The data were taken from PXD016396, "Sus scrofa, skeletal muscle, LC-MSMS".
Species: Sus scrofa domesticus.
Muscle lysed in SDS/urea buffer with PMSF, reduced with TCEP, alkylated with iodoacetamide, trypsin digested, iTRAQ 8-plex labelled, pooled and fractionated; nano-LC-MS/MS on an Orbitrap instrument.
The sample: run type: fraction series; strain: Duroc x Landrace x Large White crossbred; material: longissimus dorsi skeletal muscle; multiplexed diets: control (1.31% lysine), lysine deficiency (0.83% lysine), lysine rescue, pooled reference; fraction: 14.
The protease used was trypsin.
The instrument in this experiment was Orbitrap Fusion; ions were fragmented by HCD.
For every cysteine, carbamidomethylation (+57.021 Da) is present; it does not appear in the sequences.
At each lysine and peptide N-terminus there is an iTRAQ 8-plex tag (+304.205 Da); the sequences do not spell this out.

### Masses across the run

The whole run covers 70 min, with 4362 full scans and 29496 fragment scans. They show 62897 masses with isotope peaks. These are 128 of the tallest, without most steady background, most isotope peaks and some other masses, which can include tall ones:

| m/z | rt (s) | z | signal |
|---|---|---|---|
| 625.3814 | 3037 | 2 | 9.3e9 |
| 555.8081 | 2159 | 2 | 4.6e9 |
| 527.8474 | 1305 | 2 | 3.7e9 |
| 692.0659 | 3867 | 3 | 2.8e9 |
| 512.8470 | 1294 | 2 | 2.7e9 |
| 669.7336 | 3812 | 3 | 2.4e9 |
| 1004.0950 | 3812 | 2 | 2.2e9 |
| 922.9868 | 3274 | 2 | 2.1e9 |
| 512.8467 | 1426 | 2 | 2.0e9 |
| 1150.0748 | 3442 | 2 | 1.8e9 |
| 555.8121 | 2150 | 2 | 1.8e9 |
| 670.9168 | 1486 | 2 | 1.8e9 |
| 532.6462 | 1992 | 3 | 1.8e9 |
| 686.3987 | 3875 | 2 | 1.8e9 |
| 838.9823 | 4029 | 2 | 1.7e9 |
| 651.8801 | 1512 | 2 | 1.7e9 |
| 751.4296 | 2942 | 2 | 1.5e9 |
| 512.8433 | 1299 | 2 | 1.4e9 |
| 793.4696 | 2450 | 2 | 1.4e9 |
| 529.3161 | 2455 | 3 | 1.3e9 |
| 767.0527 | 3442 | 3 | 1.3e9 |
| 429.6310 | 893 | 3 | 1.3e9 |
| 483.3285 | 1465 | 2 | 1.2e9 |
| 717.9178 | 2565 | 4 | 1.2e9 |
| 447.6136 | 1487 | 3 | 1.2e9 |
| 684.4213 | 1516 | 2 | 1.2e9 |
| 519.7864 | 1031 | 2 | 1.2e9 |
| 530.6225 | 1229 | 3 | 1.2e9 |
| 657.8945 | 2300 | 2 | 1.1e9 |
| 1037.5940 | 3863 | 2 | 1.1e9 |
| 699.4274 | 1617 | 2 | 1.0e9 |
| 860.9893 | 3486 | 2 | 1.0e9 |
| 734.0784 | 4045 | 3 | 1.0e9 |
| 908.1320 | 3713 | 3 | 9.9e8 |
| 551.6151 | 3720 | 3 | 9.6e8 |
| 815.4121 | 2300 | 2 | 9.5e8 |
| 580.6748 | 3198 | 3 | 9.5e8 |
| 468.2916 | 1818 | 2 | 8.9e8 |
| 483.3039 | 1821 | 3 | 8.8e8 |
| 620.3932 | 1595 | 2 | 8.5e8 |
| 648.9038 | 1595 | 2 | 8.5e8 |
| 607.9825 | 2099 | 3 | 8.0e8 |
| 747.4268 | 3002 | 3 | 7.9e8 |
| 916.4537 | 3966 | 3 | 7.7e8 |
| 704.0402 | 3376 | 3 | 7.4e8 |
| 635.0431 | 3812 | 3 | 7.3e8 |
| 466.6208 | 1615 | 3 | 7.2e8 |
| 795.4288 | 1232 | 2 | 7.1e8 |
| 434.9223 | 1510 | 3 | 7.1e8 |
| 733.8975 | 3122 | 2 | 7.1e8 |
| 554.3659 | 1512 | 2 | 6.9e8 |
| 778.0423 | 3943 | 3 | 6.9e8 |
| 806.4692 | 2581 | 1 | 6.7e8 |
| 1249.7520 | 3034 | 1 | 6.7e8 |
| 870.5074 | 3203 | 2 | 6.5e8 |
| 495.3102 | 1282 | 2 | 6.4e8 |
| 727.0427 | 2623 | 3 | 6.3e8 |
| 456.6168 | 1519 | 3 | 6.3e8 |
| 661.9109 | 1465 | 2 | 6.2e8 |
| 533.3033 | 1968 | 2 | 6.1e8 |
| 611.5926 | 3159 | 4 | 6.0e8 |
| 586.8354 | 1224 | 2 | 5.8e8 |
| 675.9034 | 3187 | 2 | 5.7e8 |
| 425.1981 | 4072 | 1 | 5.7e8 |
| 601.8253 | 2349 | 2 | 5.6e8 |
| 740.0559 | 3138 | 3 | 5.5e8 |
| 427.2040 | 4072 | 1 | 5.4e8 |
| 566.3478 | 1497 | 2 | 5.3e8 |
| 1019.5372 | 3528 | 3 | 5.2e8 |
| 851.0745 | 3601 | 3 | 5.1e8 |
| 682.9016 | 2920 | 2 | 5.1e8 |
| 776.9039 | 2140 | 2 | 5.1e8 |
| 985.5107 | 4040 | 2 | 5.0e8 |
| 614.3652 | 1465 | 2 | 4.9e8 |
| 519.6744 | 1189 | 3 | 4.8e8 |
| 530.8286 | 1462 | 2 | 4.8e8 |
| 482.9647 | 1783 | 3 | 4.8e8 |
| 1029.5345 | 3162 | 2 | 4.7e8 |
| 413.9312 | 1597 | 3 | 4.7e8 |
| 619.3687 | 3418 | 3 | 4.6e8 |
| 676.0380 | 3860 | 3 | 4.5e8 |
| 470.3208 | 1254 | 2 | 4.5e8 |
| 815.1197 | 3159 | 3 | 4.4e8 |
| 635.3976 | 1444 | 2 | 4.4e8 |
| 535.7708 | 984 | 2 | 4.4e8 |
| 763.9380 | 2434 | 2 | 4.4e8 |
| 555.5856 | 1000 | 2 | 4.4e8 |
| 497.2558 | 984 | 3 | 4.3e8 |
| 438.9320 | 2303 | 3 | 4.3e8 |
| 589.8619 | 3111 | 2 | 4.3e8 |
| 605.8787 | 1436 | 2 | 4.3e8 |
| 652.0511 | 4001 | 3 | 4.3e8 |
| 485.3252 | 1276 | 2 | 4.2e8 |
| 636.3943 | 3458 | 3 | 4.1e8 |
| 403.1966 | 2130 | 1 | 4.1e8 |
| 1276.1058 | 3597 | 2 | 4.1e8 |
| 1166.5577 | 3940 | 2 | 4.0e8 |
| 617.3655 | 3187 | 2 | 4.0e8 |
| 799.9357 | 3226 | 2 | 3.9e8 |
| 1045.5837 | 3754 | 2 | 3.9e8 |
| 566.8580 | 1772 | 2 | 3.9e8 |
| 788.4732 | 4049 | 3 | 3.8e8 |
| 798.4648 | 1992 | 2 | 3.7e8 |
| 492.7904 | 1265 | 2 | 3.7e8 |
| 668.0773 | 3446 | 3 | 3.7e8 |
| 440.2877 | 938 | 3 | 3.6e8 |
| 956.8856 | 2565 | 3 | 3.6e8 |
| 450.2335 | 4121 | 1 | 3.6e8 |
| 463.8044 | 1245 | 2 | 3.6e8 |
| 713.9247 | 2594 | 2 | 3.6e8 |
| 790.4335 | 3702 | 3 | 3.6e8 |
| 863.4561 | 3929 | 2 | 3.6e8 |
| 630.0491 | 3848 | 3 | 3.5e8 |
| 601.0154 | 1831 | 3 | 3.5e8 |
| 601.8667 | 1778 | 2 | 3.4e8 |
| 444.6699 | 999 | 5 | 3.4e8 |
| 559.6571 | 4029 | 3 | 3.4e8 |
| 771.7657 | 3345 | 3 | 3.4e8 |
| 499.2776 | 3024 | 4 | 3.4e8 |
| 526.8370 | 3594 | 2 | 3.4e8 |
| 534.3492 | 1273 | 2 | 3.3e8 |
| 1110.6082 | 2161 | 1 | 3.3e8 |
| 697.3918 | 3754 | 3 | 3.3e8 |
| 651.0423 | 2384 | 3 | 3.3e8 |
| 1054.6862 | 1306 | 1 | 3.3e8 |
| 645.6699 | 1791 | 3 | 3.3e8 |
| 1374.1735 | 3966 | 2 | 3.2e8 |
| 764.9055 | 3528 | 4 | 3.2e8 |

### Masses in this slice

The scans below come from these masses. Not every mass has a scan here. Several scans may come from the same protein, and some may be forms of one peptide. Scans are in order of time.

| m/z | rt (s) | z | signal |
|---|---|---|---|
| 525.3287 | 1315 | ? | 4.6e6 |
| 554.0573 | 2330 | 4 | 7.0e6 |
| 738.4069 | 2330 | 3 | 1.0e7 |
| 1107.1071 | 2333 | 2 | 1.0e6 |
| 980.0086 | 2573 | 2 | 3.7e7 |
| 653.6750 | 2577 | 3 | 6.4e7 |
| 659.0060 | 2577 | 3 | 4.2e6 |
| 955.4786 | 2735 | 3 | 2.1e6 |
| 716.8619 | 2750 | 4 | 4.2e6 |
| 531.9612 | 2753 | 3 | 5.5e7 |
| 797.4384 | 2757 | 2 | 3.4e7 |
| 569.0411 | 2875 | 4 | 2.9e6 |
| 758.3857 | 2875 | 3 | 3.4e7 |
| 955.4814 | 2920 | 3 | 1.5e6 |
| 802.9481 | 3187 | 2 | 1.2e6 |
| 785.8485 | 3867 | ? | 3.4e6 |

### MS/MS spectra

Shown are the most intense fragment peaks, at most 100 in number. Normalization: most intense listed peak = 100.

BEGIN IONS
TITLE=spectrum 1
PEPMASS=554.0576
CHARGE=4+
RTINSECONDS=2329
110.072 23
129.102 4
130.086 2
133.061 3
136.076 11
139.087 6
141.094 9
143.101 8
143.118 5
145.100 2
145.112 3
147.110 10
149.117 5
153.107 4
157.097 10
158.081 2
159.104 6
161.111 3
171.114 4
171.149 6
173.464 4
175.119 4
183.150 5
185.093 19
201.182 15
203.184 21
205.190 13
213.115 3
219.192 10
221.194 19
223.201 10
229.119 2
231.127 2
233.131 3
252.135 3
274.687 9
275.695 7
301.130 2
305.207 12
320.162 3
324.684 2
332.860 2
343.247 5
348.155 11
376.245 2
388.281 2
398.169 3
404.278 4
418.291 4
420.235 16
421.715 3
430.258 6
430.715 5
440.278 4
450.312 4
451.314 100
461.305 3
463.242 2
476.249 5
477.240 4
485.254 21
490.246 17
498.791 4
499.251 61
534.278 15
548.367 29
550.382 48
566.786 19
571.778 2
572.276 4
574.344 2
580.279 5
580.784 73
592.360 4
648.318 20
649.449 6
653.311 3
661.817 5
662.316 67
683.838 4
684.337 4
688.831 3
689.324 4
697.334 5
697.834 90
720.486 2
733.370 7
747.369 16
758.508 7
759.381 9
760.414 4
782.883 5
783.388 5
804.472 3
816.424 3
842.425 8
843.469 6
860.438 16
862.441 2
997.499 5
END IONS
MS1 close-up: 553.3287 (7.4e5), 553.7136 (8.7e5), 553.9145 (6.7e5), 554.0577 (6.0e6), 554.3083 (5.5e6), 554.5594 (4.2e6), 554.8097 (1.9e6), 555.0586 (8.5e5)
Peaks accounted for: 451.31: y1 +K | 550.38: y2 +V | 275.70: y2++ | 649.45: y3 +V | 720.49: y4 +A | 420.24: b1 +D | 534.28: b2 +N | 759.38: b4 +PQ | 860.44: b5 +T | 997.50: b6 +H | 499.25: b6++ | 580.78: b7++ +Y | 662.32: b8++ +Y | 697.83: b9++ +A | 747.37: b10++ +V | 782.88: b11++ +A | 842.43: b5-H2O | 490.25: b6-H2O++ | 571.78: b7-H2O++ | 572.28: b7-NH3++ | 653.31: b8-H2O++ | 688.83: b9-H2O++ | 689.32: b9-NH3++ | 301.13: internal HY | 398.17: internal YYA | 110.07: immonium H | 136.08: immonium Y | 783.39: b11++ isotope
Shortlist:
1) DNPQTHYYAVAVVK | 99%

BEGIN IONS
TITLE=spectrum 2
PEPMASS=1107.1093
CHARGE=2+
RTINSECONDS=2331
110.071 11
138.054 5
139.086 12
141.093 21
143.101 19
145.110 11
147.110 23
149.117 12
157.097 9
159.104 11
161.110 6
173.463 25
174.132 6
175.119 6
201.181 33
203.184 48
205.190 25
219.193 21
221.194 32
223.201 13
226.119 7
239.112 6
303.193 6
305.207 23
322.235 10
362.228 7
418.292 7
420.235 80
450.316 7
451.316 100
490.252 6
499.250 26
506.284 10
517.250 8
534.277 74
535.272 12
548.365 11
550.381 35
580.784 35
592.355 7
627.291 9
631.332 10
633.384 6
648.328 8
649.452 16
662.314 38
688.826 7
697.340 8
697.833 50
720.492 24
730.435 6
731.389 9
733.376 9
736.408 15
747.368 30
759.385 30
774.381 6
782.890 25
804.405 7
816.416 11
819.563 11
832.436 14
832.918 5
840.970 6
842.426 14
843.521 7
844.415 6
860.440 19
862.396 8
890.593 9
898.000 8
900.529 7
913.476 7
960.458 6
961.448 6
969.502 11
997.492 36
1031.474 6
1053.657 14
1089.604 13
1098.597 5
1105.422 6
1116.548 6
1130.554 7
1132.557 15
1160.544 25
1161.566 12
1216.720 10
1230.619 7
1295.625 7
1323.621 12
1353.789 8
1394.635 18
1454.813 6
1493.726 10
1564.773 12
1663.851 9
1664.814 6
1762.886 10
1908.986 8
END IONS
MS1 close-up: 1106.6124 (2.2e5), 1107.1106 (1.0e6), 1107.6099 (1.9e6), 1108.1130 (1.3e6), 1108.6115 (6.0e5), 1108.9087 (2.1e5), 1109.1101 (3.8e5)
The same neutral mass as scan 1, at another charge and at about the same time. Shared peaks include scan 1's b8++, b9++, b10++, b11++, y1, y2, y3 and y4.
Peaks accounted for: 451.32: y1 +K | 550.38: y2 +V | 649.45: y3 +V | 720.49: y4 +A | 819.56: y5 +V | 890.59: y6 +A | 1053.66: y7 +Y | 1216.72: y8 +Y | 1353.79: y9 +H | 1454.81: y10 +T | 420.24: b1 +D | 534.28: b2 +N | 631.33: b3 +P | 759.39: b4 +Q | 860.44: b5 +T | 997.49: b6 +H | 1160.54: b7 +Y | 580.78: b7++ | 1323.62: b8 +Y | 662.31: b8++ | 697.83: b9++ +A | 1493.73: b10 +V | 747.37: b10++ | 1564.77: b11 +A | 782.89: b11++ | 1663.85: b12 +V | 832.44: b12++ | 1762.89: b13 +V | 517.25: b2-NH3 | 842.43: b5-H2O | 688.83: b9-H2O++ | 774.38: b11-NH3++ | 506.28: a2 | 969.50: a6 | 1132.56: a7 | 1295.63: a8 | 1098.60: parent-NH3++ | 226.12: internal PQ | 239.11: internal TH | 110.07: immonium H
Shortlist:
1) DNPQTHYYAVAVVK | 99%

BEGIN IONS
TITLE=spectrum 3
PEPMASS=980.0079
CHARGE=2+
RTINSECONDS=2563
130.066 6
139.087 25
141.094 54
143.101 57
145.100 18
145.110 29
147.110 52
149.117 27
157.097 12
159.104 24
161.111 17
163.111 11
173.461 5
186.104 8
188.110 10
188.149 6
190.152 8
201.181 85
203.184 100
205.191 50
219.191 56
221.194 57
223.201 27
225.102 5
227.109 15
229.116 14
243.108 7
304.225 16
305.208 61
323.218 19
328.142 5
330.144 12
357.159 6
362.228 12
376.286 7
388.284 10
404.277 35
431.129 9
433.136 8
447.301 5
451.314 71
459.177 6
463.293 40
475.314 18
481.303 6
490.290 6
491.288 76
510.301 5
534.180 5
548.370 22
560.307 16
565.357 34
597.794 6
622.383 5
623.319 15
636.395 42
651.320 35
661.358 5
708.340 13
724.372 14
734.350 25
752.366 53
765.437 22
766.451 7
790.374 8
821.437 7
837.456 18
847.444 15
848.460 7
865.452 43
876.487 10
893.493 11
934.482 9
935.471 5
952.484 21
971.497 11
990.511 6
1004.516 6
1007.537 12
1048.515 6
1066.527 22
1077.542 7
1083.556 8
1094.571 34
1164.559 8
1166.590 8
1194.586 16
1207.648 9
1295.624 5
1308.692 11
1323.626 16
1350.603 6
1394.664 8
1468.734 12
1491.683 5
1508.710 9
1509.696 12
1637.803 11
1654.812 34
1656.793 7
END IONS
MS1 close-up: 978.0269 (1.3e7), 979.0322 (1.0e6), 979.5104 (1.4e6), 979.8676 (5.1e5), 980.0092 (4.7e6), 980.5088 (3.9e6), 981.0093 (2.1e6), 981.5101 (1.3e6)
Peaks accounted for: 451.31: y1 +K | 565.36: y2 +N | 636.40: y3 +A | 765.44: y4 +E | 893.49: y5 +Q | 1007.54: y6 +N | 1094.57: y7 +S | 1207.65: y8 +I | 1308.69: y9 +T | 1468.73: y10 +C | 491.29: b1 +W | 651.32: b2 +C | 752.37: b3 +T | 865.45: b4 +I | 952.48: b5 +S | 1066.53: b6 +N | 1194.59: b7 +Q | 1323.63: b8 +E | 1394.66: b9 +A | 1508.71: b10 +N | 990.51: y6-NH3 | 1077.54: y7-NH3 | 734.35: b3-H2O | 847.44: b4-H2O | 934.48: b5-H2O | 1048.52: b6-H2O | 1491.68: b10-NH3 | 463.29: a1 | 623.32: a2 | 724.37: a3 | 837.46: a4 | 1166.59: a7 | 1295.62: a8 | 971.50: parent-NH3++
Shortlist:
1) WCTISNQEANK | 99%

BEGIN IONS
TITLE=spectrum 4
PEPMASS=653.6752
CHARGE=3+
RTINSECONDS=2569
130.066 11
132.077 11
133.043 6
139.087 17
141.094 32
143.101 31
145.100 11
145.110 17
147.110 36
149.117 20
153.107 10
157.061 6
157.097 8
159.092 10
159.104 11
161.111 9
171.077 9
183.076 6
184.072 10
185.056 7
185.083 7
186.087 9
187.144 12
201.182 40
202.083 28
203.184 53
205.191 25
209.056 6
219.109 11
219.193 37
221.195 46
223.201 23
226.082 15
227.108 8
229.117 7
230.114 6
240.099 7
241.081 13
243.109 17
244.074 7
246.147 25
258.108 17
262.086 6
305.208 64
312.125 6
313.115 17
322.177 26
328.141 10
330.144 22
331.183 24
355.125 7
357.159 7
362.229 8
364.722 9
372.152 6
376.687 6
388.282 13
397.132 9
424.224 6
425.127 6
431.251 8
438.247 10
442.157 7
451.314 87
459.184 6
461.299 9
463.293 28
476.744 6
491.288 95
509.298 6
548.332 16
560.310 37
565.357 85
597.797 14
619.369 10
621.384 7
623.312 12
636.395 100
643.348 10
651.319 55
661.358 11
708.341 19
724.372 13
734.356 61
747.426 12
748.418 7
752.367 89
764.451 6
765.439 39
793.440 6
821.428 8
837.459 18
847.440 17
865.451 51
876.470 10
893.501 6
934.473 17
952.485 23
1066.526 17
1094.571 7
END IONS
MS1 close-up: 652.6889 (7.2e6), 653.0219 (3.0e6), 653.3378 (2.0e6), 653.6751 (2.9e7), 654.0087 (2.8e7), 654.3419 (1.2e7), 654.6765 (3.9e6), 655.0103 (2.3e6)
The same neutral mass as scan 3, in a different charge state and at about the same time. Shared peaks include that scan's b5, b6, y1, y2, y3, y4, y5 and y7.
Peaks accounted for: 451.31: y1 +K | 565.36: y2 +N | 636.40: y3 +A | 765.44: y4 +E | 893.50: y5 +Q | 1094.57: y7 +SN | 491.29: b1 +W | 651.32: b2 +C | 752.37: b3 +T | 865.45: b4 +I | 952.49: b5 +S | 1066.53: b6 +N | 548.33: y2-NH3 | 619.37: y3-NH3 | 747.43: y4-H2O | 748.42: y4-NH3 | 876.47: y5-NH3 | 438.25: y5-H2O++ | 734.36: b3-H2O | 847.44: b4-H2O | 934.47: b5-H2O | 463.29: a1 | 724.37: a3 | 837.46: a4 | 184.07: internal SN-H2O | 186.09: internal AN | 202.08: internal SN | 230.11: internal QE-CO | 240.10: internal QE-H2O | 243.11: internal NQ | 244.07: internal CT-H2O | 258.11: internal QE | 262.09: internal CT | 372.15: internal NQE | 459.18: internal SNQE | 133.04: immonium C(cam) | 159.09: immonium W
Shortlist:
1) WCTISNQEANK | 99%

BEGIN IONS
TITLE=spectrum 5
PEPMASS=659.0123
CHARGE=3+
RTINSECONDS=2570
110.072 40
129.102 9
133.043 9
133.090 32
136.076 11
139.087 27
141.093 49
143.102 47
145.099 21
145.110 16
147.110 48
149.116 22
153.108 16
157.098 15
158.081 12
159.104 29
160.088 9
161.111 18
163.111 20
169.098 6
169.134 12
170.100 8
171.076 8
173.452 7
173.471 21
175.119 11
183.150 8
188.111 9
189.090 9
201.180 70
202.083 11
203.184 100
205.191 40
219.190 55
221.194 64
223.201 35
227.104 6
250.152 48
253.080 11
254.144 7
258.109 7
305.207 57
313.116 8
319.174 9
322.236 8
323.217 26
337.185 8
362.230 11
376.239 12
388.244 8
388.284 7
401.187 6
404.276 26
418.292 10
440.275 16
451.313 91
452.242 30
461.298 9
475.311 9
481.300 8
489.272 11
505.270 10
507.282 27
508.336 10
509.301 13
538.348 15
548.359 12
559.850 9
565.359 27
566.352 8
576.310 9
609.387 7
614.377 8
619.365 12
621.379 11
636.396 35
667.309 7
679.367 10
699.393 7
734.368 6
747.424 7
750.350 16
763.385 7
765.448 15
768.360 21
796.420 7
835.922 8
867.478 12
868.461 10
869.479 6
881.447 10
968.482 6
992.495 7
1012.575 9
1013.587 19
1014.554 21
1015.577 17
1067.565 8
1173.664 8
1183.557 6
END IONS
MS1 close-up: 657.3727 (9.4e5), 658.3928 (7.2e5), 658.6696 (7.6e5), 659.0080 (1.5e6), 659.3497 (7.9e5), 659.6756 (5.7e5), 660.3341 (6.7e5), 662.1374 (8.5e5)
Peaks accounted for: 451.31: y1 +K | 565.36: y2 +N | 636.40: y3 +A | 765.45: y4 +E | 507.28: b1 +W[Oxidation] | 667.31: b2 +C | 768.36: b3 +T | 881.45: b4 +I | 968.48: b5 +S | 619.37: y3-NH3 | 747.42: y4-H2O | 750.35: b3-H2O | 133.04: immonium C(cam)
Shortlist:
1) W[Oxidation]CTISNQEANK | 40%

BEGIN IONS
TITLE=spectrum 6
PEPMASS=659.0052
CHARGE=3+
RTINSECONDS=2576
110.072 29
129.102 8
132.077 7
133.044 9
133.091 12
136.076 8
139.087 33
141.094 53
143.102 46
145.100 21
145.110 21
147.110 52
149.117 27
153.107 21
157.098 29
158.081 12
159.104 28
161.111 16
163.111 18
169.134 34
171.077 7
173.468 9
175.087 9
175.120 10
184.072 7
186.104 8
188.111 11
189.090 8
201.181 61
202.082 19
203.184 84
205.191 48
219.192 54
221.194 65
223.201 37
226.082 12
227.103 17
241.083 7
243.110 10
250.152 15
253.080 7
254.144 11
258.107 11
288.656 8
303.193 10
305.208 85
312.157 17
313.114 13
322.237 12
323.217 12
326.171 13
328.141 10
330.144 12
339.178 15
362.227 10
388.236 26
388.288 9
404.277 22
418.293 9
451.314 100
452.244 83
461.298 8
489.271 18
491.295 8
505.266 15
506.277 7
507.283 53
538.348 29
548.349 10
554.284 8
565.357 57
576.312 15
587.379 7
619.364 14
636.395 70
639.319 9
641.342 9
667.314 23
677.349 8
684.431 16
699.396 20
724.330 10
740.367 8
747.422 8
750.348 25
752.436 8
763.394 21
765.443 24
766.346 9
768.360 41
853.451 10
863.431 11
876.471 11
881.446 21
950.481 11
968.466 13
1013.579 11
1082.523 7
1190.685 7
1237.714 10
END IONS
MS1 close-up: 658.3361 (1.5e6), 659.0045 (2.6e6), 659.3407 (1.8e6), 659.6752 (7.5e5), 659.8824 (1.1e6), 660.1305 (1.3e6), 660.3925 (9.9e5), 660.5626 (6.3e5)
Against scan 4, the neutral mass is about 15.99 Da heavier. The peaks in common include that scan's y1, y2, y3 and y4. Shifted by that mass: scan 4's b1 to 507.28, b2 to 667.31, b3 to 768.36, b4 to 881.45, b5 to 968.47.
Peaks accounted for: 451.31: y1 +K | 565.36: y2 +N | 636.40: y3 +A | 765.44: y4 +E | 507.28: b1 +W[Oxidation] | 667.31: b2 +C | 768.36: b3 +T | 881.45: b4 +I | 968.47: b5 +S | 1082.52: b6 +N | 619.36: y3-NH3 | 747.42: y4-H2O | 876.47: y5-NH3 | 750.35: b3-H2O | 863.43: b4-H2O | 639.32: a2 | 740.37: a3 | 853.45: a4 | 133.04: immonium C(cam)
Shortlist:
1) W[Oxidation]CTISNQEANK | 90%

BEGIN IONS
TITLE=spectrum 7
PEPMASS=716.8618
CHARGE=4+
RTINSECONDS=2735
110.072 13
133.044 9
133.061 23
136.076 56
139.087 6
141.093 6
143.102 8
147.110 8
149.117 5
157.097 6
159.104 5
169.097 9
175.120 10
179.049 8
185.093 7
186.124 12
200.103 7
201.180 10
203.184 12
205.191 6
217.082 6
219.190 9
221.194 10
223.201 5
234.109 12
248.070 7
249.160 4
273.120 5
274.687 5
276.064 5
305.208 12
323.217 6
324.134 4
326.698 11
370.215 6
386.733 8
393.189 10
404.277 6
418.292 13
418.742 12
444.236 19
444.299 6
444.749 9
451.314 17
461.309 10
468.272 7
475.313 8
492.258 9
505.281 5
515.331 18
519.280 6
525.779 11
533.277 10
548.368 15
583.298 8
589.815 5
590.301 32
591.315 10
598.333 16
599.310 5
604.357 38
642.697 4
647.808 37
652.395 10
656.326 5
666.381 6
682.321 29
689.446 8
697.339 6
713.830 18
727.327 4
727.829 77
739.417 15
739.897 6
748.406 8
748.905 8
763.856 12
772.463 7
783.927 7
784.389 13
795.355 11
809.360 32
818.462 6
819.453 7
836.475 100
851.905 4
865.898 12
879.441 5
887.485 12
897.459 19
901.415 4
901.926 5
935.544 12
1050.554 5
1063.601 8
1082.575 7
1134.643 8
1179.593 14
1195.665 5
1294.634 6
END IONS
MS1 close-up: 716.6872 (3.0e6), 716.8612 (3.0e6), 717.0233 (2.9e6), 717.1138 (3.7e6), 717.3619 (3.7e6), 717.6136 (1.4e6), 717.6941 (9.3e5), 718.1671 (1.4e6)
Peaks accounted for: 175.12: y1 +R | 444.30: y4 +VVA | 515.33: y5 +A | 652.40: y6 +H | 326.70: y6++ | 739.42: y7 +S | 370.22: y7++ | 836.48: y8 +P | 418.74: y8++ | 935.54: y9 +V | 468.27: y9++ | 1063.60: y10 +Q | 1134.64: y11 +A | 461.31: b1 +R | 772.46: b4 +PVD | 386.73: b4++ | 887.49: b5 +D | 1050.55: b6 +Y | 525.78: b6++ | 1179.59: b7 +E | 590.30: b7++ | 1294.63: b8 +N[Deamidated] | 647.81: b8++ | 727.83: b9++ +C | 809.36: b10++ +Y | 865.90: b11++ +L | 901.42: b12++ +A | 897.46: b21+++ | 818.46: y8-H2O | 819.45: y8-NH3 | 157.10: internal PS-CO | 185.09: internal PS | 200.10: internal AQ | 248.07: internal N[Deamidated]C-CO | 276.06: internal N[Deamidated]C | 393.19: internal PSHA | 492.26: internal PSHAV | 110.07: immonium H | 133.04: immonium C(cam) | 136.08: immonium Y
Shortlist:
1) RPVDDYEN[Deamidated]CYLAQVPSHAVVAR | 99%

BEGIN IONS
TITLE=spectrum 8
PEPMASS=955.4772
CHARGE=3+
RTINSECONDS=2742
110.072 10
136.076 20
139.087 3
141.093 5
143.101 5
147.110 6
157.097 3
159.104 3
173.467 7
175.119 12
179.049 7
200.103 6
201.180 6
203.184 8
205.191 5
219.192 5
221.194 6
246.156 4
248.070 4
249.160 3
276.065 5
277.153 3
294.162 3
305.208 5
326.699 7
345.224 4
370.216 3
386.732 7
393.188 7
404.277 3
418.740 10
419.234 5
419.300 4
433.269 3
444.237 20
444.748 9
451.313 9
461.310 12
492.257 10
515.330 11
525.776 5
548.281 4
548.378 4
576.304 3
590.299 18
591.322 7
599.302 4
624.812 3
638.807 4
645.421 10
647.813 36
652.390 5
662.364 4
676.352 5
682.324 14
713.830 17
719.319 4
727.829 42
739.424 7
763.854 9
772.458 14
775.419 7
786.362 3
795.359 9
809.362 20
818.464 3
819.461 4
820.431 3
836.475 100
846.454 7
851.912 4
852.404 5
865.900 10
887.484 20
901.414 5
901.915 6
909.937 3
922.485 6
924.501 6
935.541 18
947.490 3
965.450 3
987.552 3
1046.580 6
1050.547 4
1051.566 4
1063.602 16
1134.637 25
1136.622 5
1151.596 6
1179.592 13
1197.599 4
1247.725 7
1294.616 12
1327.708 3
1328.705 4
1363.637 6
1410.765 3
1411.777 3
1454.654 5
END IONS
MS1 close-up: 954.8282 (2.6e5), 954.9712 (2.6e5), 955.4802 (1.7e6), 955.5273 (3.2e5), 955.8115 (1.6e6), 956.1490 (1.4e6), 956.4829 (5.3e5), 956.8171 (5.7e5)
The same neutral mass as scan 7, at another charge and at about the same time. The peaks in common include scan 7's y6++, y7, y7++, y8, y8++, y9, y10 and y11.
Peaks accounted for: 175.12: y1 +R | 246.16: y2 +A | 345.22: y3 +V | 515.33: y5 +AV | 652.39: y6 +H | 326.70: y6++ | 739.42: y7 +S | 370.22: y7++ | 836.48: y8 +P | 418.74: y8++ | 935.54: y9 +V | 1063.60: y10 +Q | 1134.64: y11 +A | 1247.73: y12 +L | 1410.77: y13 +Y | 461.31: b1 +R | 772.46: b4 +PVD | 386.73: b4++ | 887.48: b5 +D | 1050.55: b6 +Y | 525.78: b6++ | 1179.59: b7 +E | 590.30: b7++ | 1294.62: b8 +N[Deamidated] | 647.81: b8++ | 1454.65: b9 +C | 727.83: b9++ | 809.36: b10++ +Y | 865.90: b11++ +L | 901.41: b12++ +A | 965.45: b13++ +Q | 818.46: y8-H2O | 1046.58: y10-NH3 | 638.81: b8-H2O++ | 719.32: b9-NH3++ | 1151.60: a7 | 200.10: internal AQ | 248.07: internal N[Deamidated]C-CO | 249.16: internal YL-CO | 276.07: internal N[Deamidated]C | 277.15: internal YL | 393.19: internal PSHA | 492.26: internal PSHAV | 591.32: internal PSHAVV | 110.07: immonium H | 136.08: immonium Y | 901.92: b12++ isotope | 1411.78: y13 isotope
Shortlist:
1) RPVDDYEN[Deamidated]CYLAQVPSHAVVAR | 99%

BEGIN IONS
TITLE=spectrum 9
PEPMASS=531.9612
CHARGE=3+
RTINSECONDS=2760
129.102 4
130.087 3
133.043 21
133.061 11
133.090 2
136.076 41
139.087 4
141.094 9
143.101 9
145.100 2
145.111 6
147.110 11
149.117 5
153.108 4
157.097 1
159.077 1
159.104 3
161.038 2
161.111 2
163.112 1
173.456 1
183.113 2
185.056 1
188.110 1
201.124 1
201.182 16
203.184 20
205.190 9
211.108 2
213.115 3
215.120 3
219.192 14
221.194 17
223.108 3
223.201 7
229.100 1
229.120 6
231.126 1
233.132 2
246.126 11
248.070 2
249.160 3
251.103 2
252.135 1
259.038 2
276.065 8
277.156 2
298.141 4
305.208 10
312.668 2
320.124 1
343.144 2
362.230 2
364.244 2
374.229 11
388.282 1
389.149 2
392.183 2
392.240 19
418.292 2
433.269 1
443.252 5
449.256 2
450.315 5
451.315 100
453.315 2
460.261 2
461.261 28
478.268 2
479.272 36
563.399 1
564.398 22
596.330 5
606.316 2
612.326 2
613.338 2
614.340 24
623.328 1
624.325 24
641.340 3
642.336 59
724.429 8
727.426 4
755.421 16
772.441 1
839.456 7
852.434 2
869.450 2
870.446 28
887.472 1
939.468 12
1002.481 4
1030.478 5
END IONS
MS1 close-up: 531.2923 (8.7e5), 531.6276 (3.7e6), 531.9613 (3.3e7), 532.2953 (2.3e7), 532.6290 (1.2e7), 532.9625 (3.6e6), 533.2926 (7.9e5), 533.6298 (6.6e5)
Peaks accounted for: 451.32: y1 +K | 564.40: y2 +I | 724.43: y3 +C | 839.46: y4 +D | 392.24: b1 +S | 479.27: b2 +S | 642.34: b3 +Y | 755.42: b4 +L | 870.45: b5 +D | 1030.48: b6 +C | 461.26: b2-H2O | 624.33: b3-H2O | 852.43: b5-H2O | 364.24: a1 | 614.34: a3 | 727.43: a4 | 1002.48: a6 | 223.11: internal SY-CO | 248.07: internal DC-CO | 251.10: internal SY | 276.07: internal DC | 389.15: internal LDC | 133.04: immonium C(cam) | 136.08: immonium Y | 305.21: cleaved tag
Shortlist:
1) SSYLDCIK | 99%

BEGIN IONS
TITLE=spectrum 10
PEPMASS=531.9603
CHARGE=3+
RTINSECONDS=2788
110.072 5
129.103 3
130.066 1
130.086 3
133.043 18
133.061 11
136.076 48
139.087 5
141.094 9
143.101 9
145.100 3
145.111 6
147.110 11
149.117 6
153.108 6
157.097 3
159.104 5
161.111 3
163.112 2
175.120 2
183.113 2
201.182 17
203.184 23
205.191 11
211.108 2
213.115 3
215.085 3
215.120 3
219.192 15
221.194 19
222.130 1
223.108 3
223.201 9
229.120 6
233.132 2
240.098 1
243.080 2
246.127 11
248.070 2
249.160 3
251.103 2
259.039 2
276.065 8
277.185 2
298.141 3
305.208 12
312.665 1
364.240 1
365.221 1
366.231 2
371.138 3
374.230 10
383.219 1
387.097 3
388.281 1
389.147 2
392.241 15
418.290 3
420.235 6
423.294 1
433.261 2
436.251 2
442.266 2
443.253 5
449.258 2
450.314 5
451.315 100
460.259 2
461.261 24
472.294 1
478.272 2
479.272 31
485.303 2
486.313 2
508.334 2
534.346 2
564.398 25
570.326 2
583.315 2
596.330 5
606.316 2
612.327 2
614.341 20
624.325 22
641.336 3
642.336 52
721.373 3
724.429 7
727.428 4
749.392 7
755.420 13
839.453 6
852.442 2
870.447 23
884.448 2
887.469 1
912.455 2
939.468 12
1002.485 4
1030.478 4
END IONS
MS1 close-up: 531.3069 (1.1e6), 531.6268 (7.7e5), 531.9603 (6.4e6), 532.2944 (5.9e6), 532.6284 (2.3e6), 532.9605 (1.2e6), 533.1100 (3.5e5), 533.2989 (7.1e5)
Same precursor as scan 9 and at about the same time. The peaks in common include that scan's b3, b4, b5, b6, y1, y2, y3 and y4.
Peaks accounted for: 451.32: y1 +K | 564.40: y2 +I | 724.43: y3 +C | 839.45: y4 +D | 420.24: y4++ | 392.24: b1 +S | 479.27: b2 +S | 642.34: b3 +Y | 755.42: b4 +L | 870.45: b5 +D | 1030.48: b6 +C | 461.26: b2-H2O | 624.33: b3-H2O | 852.44: b5-H2O | 614.34: a3 | 727.43: a4 | 1002.49: a6 | 223.11: internal SY-CO | 248.07: internal DC-CO | 251.10: internal SY | 276.07: internal DC | 389.15: internal LDC | 133.04: immonium C(cam) | 136.08: immonium Y | 305.21: cleaved tag
Shortlist:
1) SSYLDCIK | 99%

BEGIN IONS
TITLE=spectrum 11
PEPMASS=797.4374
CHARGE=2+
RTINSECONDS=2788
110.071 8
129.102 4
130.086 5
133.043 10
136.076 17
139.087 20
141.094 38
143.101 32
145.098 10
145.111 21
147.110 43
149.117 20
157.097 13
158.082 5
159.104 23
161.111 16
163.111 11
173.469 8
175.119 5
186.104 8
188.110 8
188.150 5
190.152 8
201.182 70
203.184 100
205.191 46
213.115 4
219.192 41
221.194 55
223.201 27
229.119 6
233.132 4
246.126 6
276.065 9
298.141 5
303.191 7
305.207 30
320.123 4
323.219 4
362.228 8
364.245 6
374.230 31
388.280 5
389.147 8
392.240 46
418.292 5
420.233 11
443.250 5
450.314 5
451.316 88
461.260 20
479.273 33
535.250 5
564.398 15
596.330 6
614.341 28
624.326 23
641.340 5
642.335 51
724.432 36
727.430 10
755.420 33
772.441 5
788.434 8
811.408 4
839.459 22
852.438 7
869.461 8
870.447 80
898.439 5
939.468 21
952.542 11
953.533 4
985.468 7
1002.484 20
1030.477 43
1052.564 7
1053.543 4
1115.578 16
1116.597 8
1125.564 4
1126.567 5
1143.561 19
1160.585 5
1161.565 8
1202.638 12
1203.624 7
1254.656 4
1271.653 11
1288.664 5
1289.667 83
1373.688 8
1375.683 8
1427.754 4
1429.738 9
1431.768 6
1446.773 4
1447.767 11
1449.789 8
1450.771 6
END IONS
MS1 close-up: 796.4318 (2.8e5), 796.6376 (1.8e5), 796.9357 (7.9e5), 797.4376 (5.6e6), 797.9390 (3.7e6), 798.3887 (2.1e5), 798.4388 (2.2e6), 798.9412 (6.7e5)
Same neutral mass as scan 10, in a different charge state and at about the same time. Recurring here: scan 10's b4, b5, b6, y1, y2, y3, y4 and y4++.
Peaks accounted for: 451.32: y1 +K | 564.40: y2 +I | 724.43: y3 +C | 839.46: y4 +D | 420.23: y4++ | 952.54: y5 +L | 1202.64: y7 +SY | 392.24: b1 +S | 479.27: b2 +S | 642.34: b3 +Y | 755.42: b4 +L | 870.45: b5 +D | 1030.48: b6 +C | 1143.56: b7 +I | 461.26: b2-H2O | 624.33: b3-H2O | 852.44: b5-H2O | 1125.56: b7-H2O | 364.25: a1 | 614.34: a3 | 727.43: a4 | 1002.48: a6 | 788.43: parent-H2O++ | 389.15: internal LDC | 133.04: immonium C(cam) | 136.08: immonium Y | 1126.57: b7-H2O isotope
Shortlist:
1) SSYLDCIK | 99%

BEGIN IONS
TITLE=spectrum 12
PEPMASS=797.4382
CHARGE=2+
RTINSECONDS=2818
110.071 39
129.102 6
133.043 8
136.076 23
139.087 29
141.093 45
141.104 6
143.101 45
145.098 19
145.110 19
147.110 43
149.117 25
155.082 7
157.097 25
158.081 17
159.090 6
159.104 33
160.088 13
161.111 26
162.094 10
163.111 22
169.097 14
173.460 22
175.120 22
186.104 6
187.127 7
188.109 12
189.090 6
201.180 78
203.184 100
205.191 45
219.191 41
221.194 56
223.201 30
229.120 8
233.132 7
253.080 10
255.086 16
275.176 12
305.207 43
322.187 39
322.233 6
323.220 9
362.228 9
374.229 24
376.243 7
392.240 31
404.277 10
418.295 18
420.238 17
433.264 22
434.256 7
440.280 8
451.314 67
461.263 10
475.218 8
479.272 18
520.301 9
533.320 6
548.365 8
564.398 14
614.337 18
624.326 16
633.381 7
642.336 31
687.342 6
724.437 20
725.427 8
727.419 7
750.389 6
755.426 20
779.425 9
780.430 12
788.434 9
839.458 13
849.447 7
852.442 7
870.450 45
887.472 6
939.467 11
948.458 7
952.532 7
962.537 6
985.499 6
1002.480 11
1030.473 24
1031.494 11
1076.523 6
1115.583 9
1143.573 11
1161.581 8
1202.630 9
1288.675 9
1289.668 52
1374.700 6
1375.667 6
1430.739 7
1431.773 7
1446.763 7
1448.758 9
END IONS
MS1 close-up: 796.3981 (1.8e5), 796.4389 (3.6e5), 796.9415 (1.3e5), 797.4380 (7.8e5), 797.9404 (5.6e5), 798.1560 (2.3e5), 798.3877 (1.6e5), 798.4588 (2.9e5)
The same neutral mass as scan 9, in a different charge state. The peaks in common include scan 9's b3, b4, b5, b6, y1, y2, y3 and y4.
Peaks accounted for: 451.31: y1 +K | 564.40: y2 +I | 724.44: y3 +C | 839.46: y4 +D | 420.24: y4++ | 952.53: y5 +L | 1115.58: y6 +Y | 1202.63: y7 +S | 392.24: b1 +S | 479.27: b2 +S | 642.34: b3 +Y | 755.43: b4 +L | 870.45: b5 +D | 1030.47: b6 +C | 1143.57: b7 +I | 461.26: b2-H2O | 624.33: b3-H2O | 852.44: b5-H2O | 614.34: a3 | 727.42: a4 | 1002.48: a6 | 788.43: parent-H2O++ | 133.04: immonium C(cam) | 136.08: immonium Y
Shortlist:
1) SSYLDCIK | 99%

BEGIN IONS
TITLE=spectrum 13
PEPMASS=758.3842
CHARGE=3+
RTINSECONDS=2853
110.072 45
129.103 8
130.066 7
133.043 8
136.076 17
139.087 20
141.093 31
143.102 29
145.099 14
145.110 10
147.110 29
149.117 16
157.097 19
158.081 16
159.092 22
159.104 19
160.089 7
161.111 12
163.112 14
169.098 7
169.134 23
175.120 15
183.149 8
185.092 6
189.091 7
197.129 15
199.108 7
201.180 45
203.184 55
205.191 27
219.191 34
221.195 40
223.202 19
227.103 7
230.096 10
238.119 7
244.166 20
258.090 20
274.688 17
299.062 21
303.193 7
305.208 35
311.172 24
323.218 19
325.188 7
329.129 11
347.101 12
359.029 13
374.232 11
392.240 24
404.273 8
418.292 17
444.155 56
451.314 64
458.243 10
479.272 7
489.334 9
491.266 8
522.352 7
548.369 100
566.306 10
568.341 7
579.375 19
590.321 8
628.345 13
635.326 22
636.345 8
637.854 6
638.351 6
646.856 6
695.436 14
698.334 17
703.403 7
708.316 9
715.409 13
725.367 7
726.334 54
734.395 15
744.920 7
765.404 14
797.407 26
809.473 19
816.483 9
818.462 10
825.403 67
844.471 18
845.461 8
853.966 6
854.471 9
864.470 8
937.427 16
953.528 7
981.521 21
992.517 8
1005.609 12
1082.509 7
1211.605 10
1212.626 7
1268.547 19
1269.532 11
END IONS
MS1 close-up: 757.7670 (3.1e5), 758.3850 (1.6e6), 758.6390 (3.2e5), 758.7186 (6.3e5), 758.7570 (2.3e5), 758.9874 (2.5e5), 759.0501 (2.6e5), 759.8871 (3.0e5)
Peaks accounted for: 451.31: y1 +K | 548.37: y2 +P | 274.69: y2++ | 695.44: y3 +F | 809.47: y4 +N | 1005.61: y6 +PV | 392.24: b1 +S | 479.27: b2 +S | 566.31: b3 +S | 726.33: b4 +C | 825.40: b5 +V | 1268.55: b9 | 765.40: y11-H2O++ | 708.32: b4-H2O | 797.41: a5 | 311.17: internal PVN | 329.13: internal PCA | 347.10: internal CAD | 444.16: internal PCAD | 133.04: immonium C(cam)
Shortlist:
1) SSSCVPCADPVNFPK | 99%

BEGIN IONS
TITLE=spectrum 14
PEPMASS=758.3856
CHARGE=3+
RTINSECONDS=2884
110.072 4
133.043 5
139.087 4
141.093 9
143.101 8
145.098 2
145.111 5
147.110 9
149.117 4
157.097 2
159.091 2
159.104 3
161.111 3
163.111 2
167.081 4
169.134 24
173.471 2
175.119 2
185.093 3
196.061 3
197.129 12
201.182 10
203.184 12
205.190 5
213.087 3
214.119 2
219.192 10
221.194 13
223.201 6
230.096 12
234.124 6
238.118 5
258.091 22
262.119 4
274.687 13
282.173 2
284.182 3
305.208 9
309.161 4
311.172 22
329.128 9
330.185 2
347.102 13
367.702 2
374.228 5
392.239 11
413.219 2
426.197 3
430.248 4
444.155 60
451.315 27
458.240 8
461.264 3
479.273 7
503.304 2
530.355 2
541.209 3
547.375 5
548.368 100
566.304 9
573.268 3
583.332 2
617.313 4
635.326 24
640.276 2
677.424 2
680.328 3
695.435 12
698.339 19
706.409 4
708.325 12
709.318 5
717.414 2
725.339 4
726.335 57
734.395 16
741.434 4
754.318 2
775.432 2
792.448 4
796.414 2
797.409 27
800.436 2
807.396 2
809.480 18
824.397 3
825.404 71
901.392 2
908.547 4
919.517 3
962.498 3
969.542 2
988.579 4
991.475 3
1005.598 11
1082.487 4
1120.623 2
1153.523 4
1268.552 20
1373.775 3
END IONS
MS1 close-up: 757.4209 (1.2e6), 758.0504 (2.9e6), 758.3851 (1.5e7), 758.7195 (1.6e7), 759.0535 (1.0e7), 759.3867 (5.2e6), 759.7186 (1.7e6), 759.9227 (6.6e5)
Same precursor as scan 13. Shared peaks include that scan's b5, b9, y1, y2, y2++, y3, y4 and y6.
Peaks accounted for: 451.32: y1 +K | 548.37: y2 +P | 274.69: y2++ | 695.44: y3 +F | 809.48: y4 +N | 908.55: y5 +V | 1005.60: y6 +P | 503.30: y6++ | 1120.62: y7 +D | 392.24: b1 +S | 479.27: b2 +S | 566.30: b3 +S | 726.34: b4 +C | 825.40: b5 +V | 1082.49: b7 +PC | 1153.52: b8 +A | 1268.55: b9 +D | 530.36: y2-H2O | 677.42: y3-H2O | 792.45: y4-NH3 | 988.58: y6-NH3 | 461.26: b2-H2O | 708.33: b4-H2O | 807.40: b5-H2O | 698.34: a4 | 797.41: a5 | 169.13: internal VP-CO | 185.09: internal DP-CO | 197.13: internal VP | 213.09: internal DP | 214.12: internal VN | 230.10: internal PC-CO | 234.12: internal NF-CO | 258.09: internal PC | 262.12: internal NF | 311.17: internal PVN | 329.13: internal PCA | 347.10: internal CAD | 426.20: internal DPVN | 444.16: internal PCAD | 458.24: internal PVNF | 640.28: internal PCADPV | 133.04: immonium C(cam)
Shortlist:
1) SSSCVPCADPVNFPK | 99%

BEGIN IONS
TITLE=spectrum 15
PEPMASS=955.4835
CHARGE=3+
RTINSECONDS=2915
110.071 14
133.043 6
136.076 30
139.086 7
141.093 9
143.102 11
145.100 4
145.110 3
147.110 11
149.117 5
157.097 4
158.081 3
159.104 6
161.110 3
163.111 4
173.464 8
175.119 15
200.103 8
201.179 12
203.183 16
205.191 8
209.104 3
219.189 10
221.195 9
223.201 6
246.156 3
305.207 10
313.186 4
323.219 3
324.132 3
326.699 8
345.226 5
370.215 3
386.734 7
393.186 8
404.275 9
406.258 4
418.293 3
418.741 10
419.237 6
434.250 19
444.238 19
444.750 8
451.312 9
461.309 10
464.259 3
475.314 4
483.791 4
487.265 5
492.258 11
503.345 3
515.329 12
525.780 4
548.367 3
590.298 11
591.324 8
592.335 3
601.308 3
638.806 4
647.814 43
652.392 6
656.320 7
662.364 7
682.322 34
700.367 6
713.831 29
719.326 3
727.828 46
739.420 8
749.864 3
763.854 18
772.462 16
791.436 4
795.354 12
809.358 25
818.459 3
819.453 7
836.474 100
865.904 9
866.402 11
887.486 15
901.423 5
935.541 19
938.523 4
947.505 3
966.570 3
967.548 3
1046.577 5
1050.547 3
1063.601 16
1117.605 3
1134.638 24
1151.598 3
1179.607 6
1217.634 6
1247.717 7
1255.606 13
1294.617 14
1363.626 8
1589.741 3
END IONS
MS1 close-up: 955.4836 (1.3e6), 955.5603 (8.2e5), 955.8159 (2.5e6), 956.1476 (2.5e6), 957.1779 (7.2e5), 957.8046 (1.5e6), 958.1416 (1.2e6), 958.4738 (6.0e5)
The same neutral mass as scan 7, in a different charge state, but 3 min later. Recurring here: scan 7's y6++, y7, y7++, y8, y8++, y9, y10 and y11.
Peaks accounted for: 175.12: y1 +R | 246.16: y2 +A | 345.23: y3 +V | 515.33: y5 +AV | 652.39: y6 +H | 326.70: y6++ | 739.42: y7 +S | 370.22: y7++ | 836.47: y8 +P | 418.74: y8++ | 935.54: y9 +V | 1063.60: y10 +Q | 1134.64: y11 +A | 1247.72: y12 +L | 461.31: b1 +R | 772.46: b4 +PVD | 386.73: b4++ | 887.49: b5 +D | 1050.55: b6 +Y | 525.78: b6++ | 1179.61: b7 +E | 590.30: b7++ | 1294.62: b8 +N[Deamidated] | 647.81: b8++ | 727.83: b9++ +C | 809.36: b10++ +Y | 865.90: b11++ +L | 901.42: b12++ +A | 818.46: y8-H2O | 819.45: y8-NH3 | 1046.58: y10-NH3 | 1117.61: y11-NH3 | 638.81: b8-H2O++ | 1151.60: a7 | 200.10: internal AQ | 209.10: internal HA | 313.19: internal LAQ | 393.19: internal PSHA | 492.26: internal PSHAV | 591.32: internal PSHAVV | 110.07: immonium H | 133.04: immonium C(cam) | 136.08: immonium Y | 866.40: b11++ isotope
Shortlist:
1) RPVDDYEN[Deamidated]CYLAQVPSHAVVAR | 99%

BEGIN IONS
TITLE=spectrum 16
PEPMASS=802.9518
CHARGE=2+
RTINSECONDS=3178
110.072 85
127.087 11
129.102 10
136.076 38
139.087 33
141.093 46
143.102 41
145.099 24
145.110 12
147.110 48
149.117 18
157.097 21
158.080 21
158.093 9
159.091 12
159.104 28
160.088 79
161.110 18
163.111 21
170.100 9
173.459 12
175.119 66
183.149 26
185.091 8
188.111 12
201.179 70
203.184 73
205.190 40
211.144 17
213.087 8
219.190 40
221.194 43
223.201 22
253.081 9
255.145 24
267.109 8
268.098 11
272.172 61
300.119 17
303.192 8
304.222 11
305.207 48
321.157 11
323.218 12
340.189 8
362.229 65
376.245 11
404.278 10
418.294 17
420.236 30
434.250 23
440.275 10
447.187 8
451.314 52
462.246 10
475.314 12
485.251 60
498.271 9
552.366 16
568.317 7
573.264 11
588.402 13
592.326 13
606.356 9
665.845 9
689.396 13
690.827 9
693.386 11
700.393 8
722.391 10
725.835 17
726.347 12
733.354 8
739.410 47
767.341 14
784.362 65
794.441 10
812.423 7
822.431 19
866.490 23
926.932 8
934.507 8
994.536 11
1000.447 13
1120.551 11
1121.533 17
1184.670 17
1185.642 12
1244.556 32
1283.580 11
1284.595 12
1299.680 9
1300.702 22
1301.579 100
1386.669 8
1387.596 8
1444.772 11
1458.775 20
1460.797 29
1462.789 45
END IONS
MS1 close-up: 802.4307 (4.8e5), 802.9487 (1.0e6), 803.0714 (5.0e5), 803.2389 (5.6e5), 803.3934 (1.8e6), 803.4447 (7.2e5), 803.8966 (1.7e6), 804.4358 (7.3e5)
Peaks accounted for: 175.12: y1 +R | 272.17: y2 +P | 498.27: y4 +PE | 739.41: y6 +QL | 362.23: b1 +G | 475.31: b2 +L | 588.40: b3 +L | 866.49: b5 +YD | 994.54: b6 +Q | 158.09: y1-NH3 | 255.15: y2-NH3 | 722.39: y6-NH3 | 794.44: parent-NH3++ | 136.08: immonium Y
Shortlist:
1) GLLYDQLPEPR | 99%

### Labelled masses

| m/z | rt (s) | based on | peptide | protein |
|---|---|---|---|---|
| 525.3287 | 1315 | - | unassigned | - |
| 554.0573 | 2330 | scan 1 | DNPQTHYYAVAVVK | TF |
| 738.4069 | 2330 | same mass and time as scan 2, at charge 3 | DNPQTHYYAVAVVK | TF |
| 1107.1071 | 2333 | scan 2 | DNPQTHYYAVAVVK | TF |
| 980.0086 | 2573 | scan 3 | WCTISNQEANK | TF |
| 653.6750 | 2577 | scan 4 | WCTISNQEANK | TF |
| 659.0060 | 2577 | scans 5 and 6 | W[Oxidation]CTISNQEANK | TF |
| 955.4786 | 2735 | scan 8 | RPVDDYEN[Deamidated]CYLAQVPSHAVVAR | TF (or a close relative) |
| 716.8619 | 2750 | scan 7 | RPVDDYEN[Deamidated]CYLAQVPSHAVVAR | TF (or a close relative) |
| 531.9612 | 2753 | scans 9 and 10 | SSYLDCIK | TF |
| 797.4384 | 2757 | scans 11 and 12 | SSYLDCIK | TF |
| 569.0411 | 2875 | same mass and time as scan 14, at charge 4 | SSSCVPCADPVNFPK | TF |
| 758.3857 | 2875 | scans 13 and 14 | SSSCVPCADPVNFPK | TF |
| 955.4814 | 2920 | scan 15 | RPVDDYEN[Deamidated]CYLAQVPSHAVVAR | TF (or a close relative) |
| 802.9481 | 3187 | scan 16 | GLLYDQLPEPR | TF |
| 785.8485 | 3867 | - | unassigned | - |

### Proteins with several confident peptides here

- Scans 1, 2, 3, 4, 6, 7, 8, 9, 10, 11, 12, 13, 14, 15 and 16: 6 peptides of Serotransferrin (TF, P09571). These scans cover residues 8-18, 42-49, 88-101, 132-142, 154-168 and 237-258 of its 696 residues. 1 of the peptides could also come from a close relative. Scan 5 may belong here too.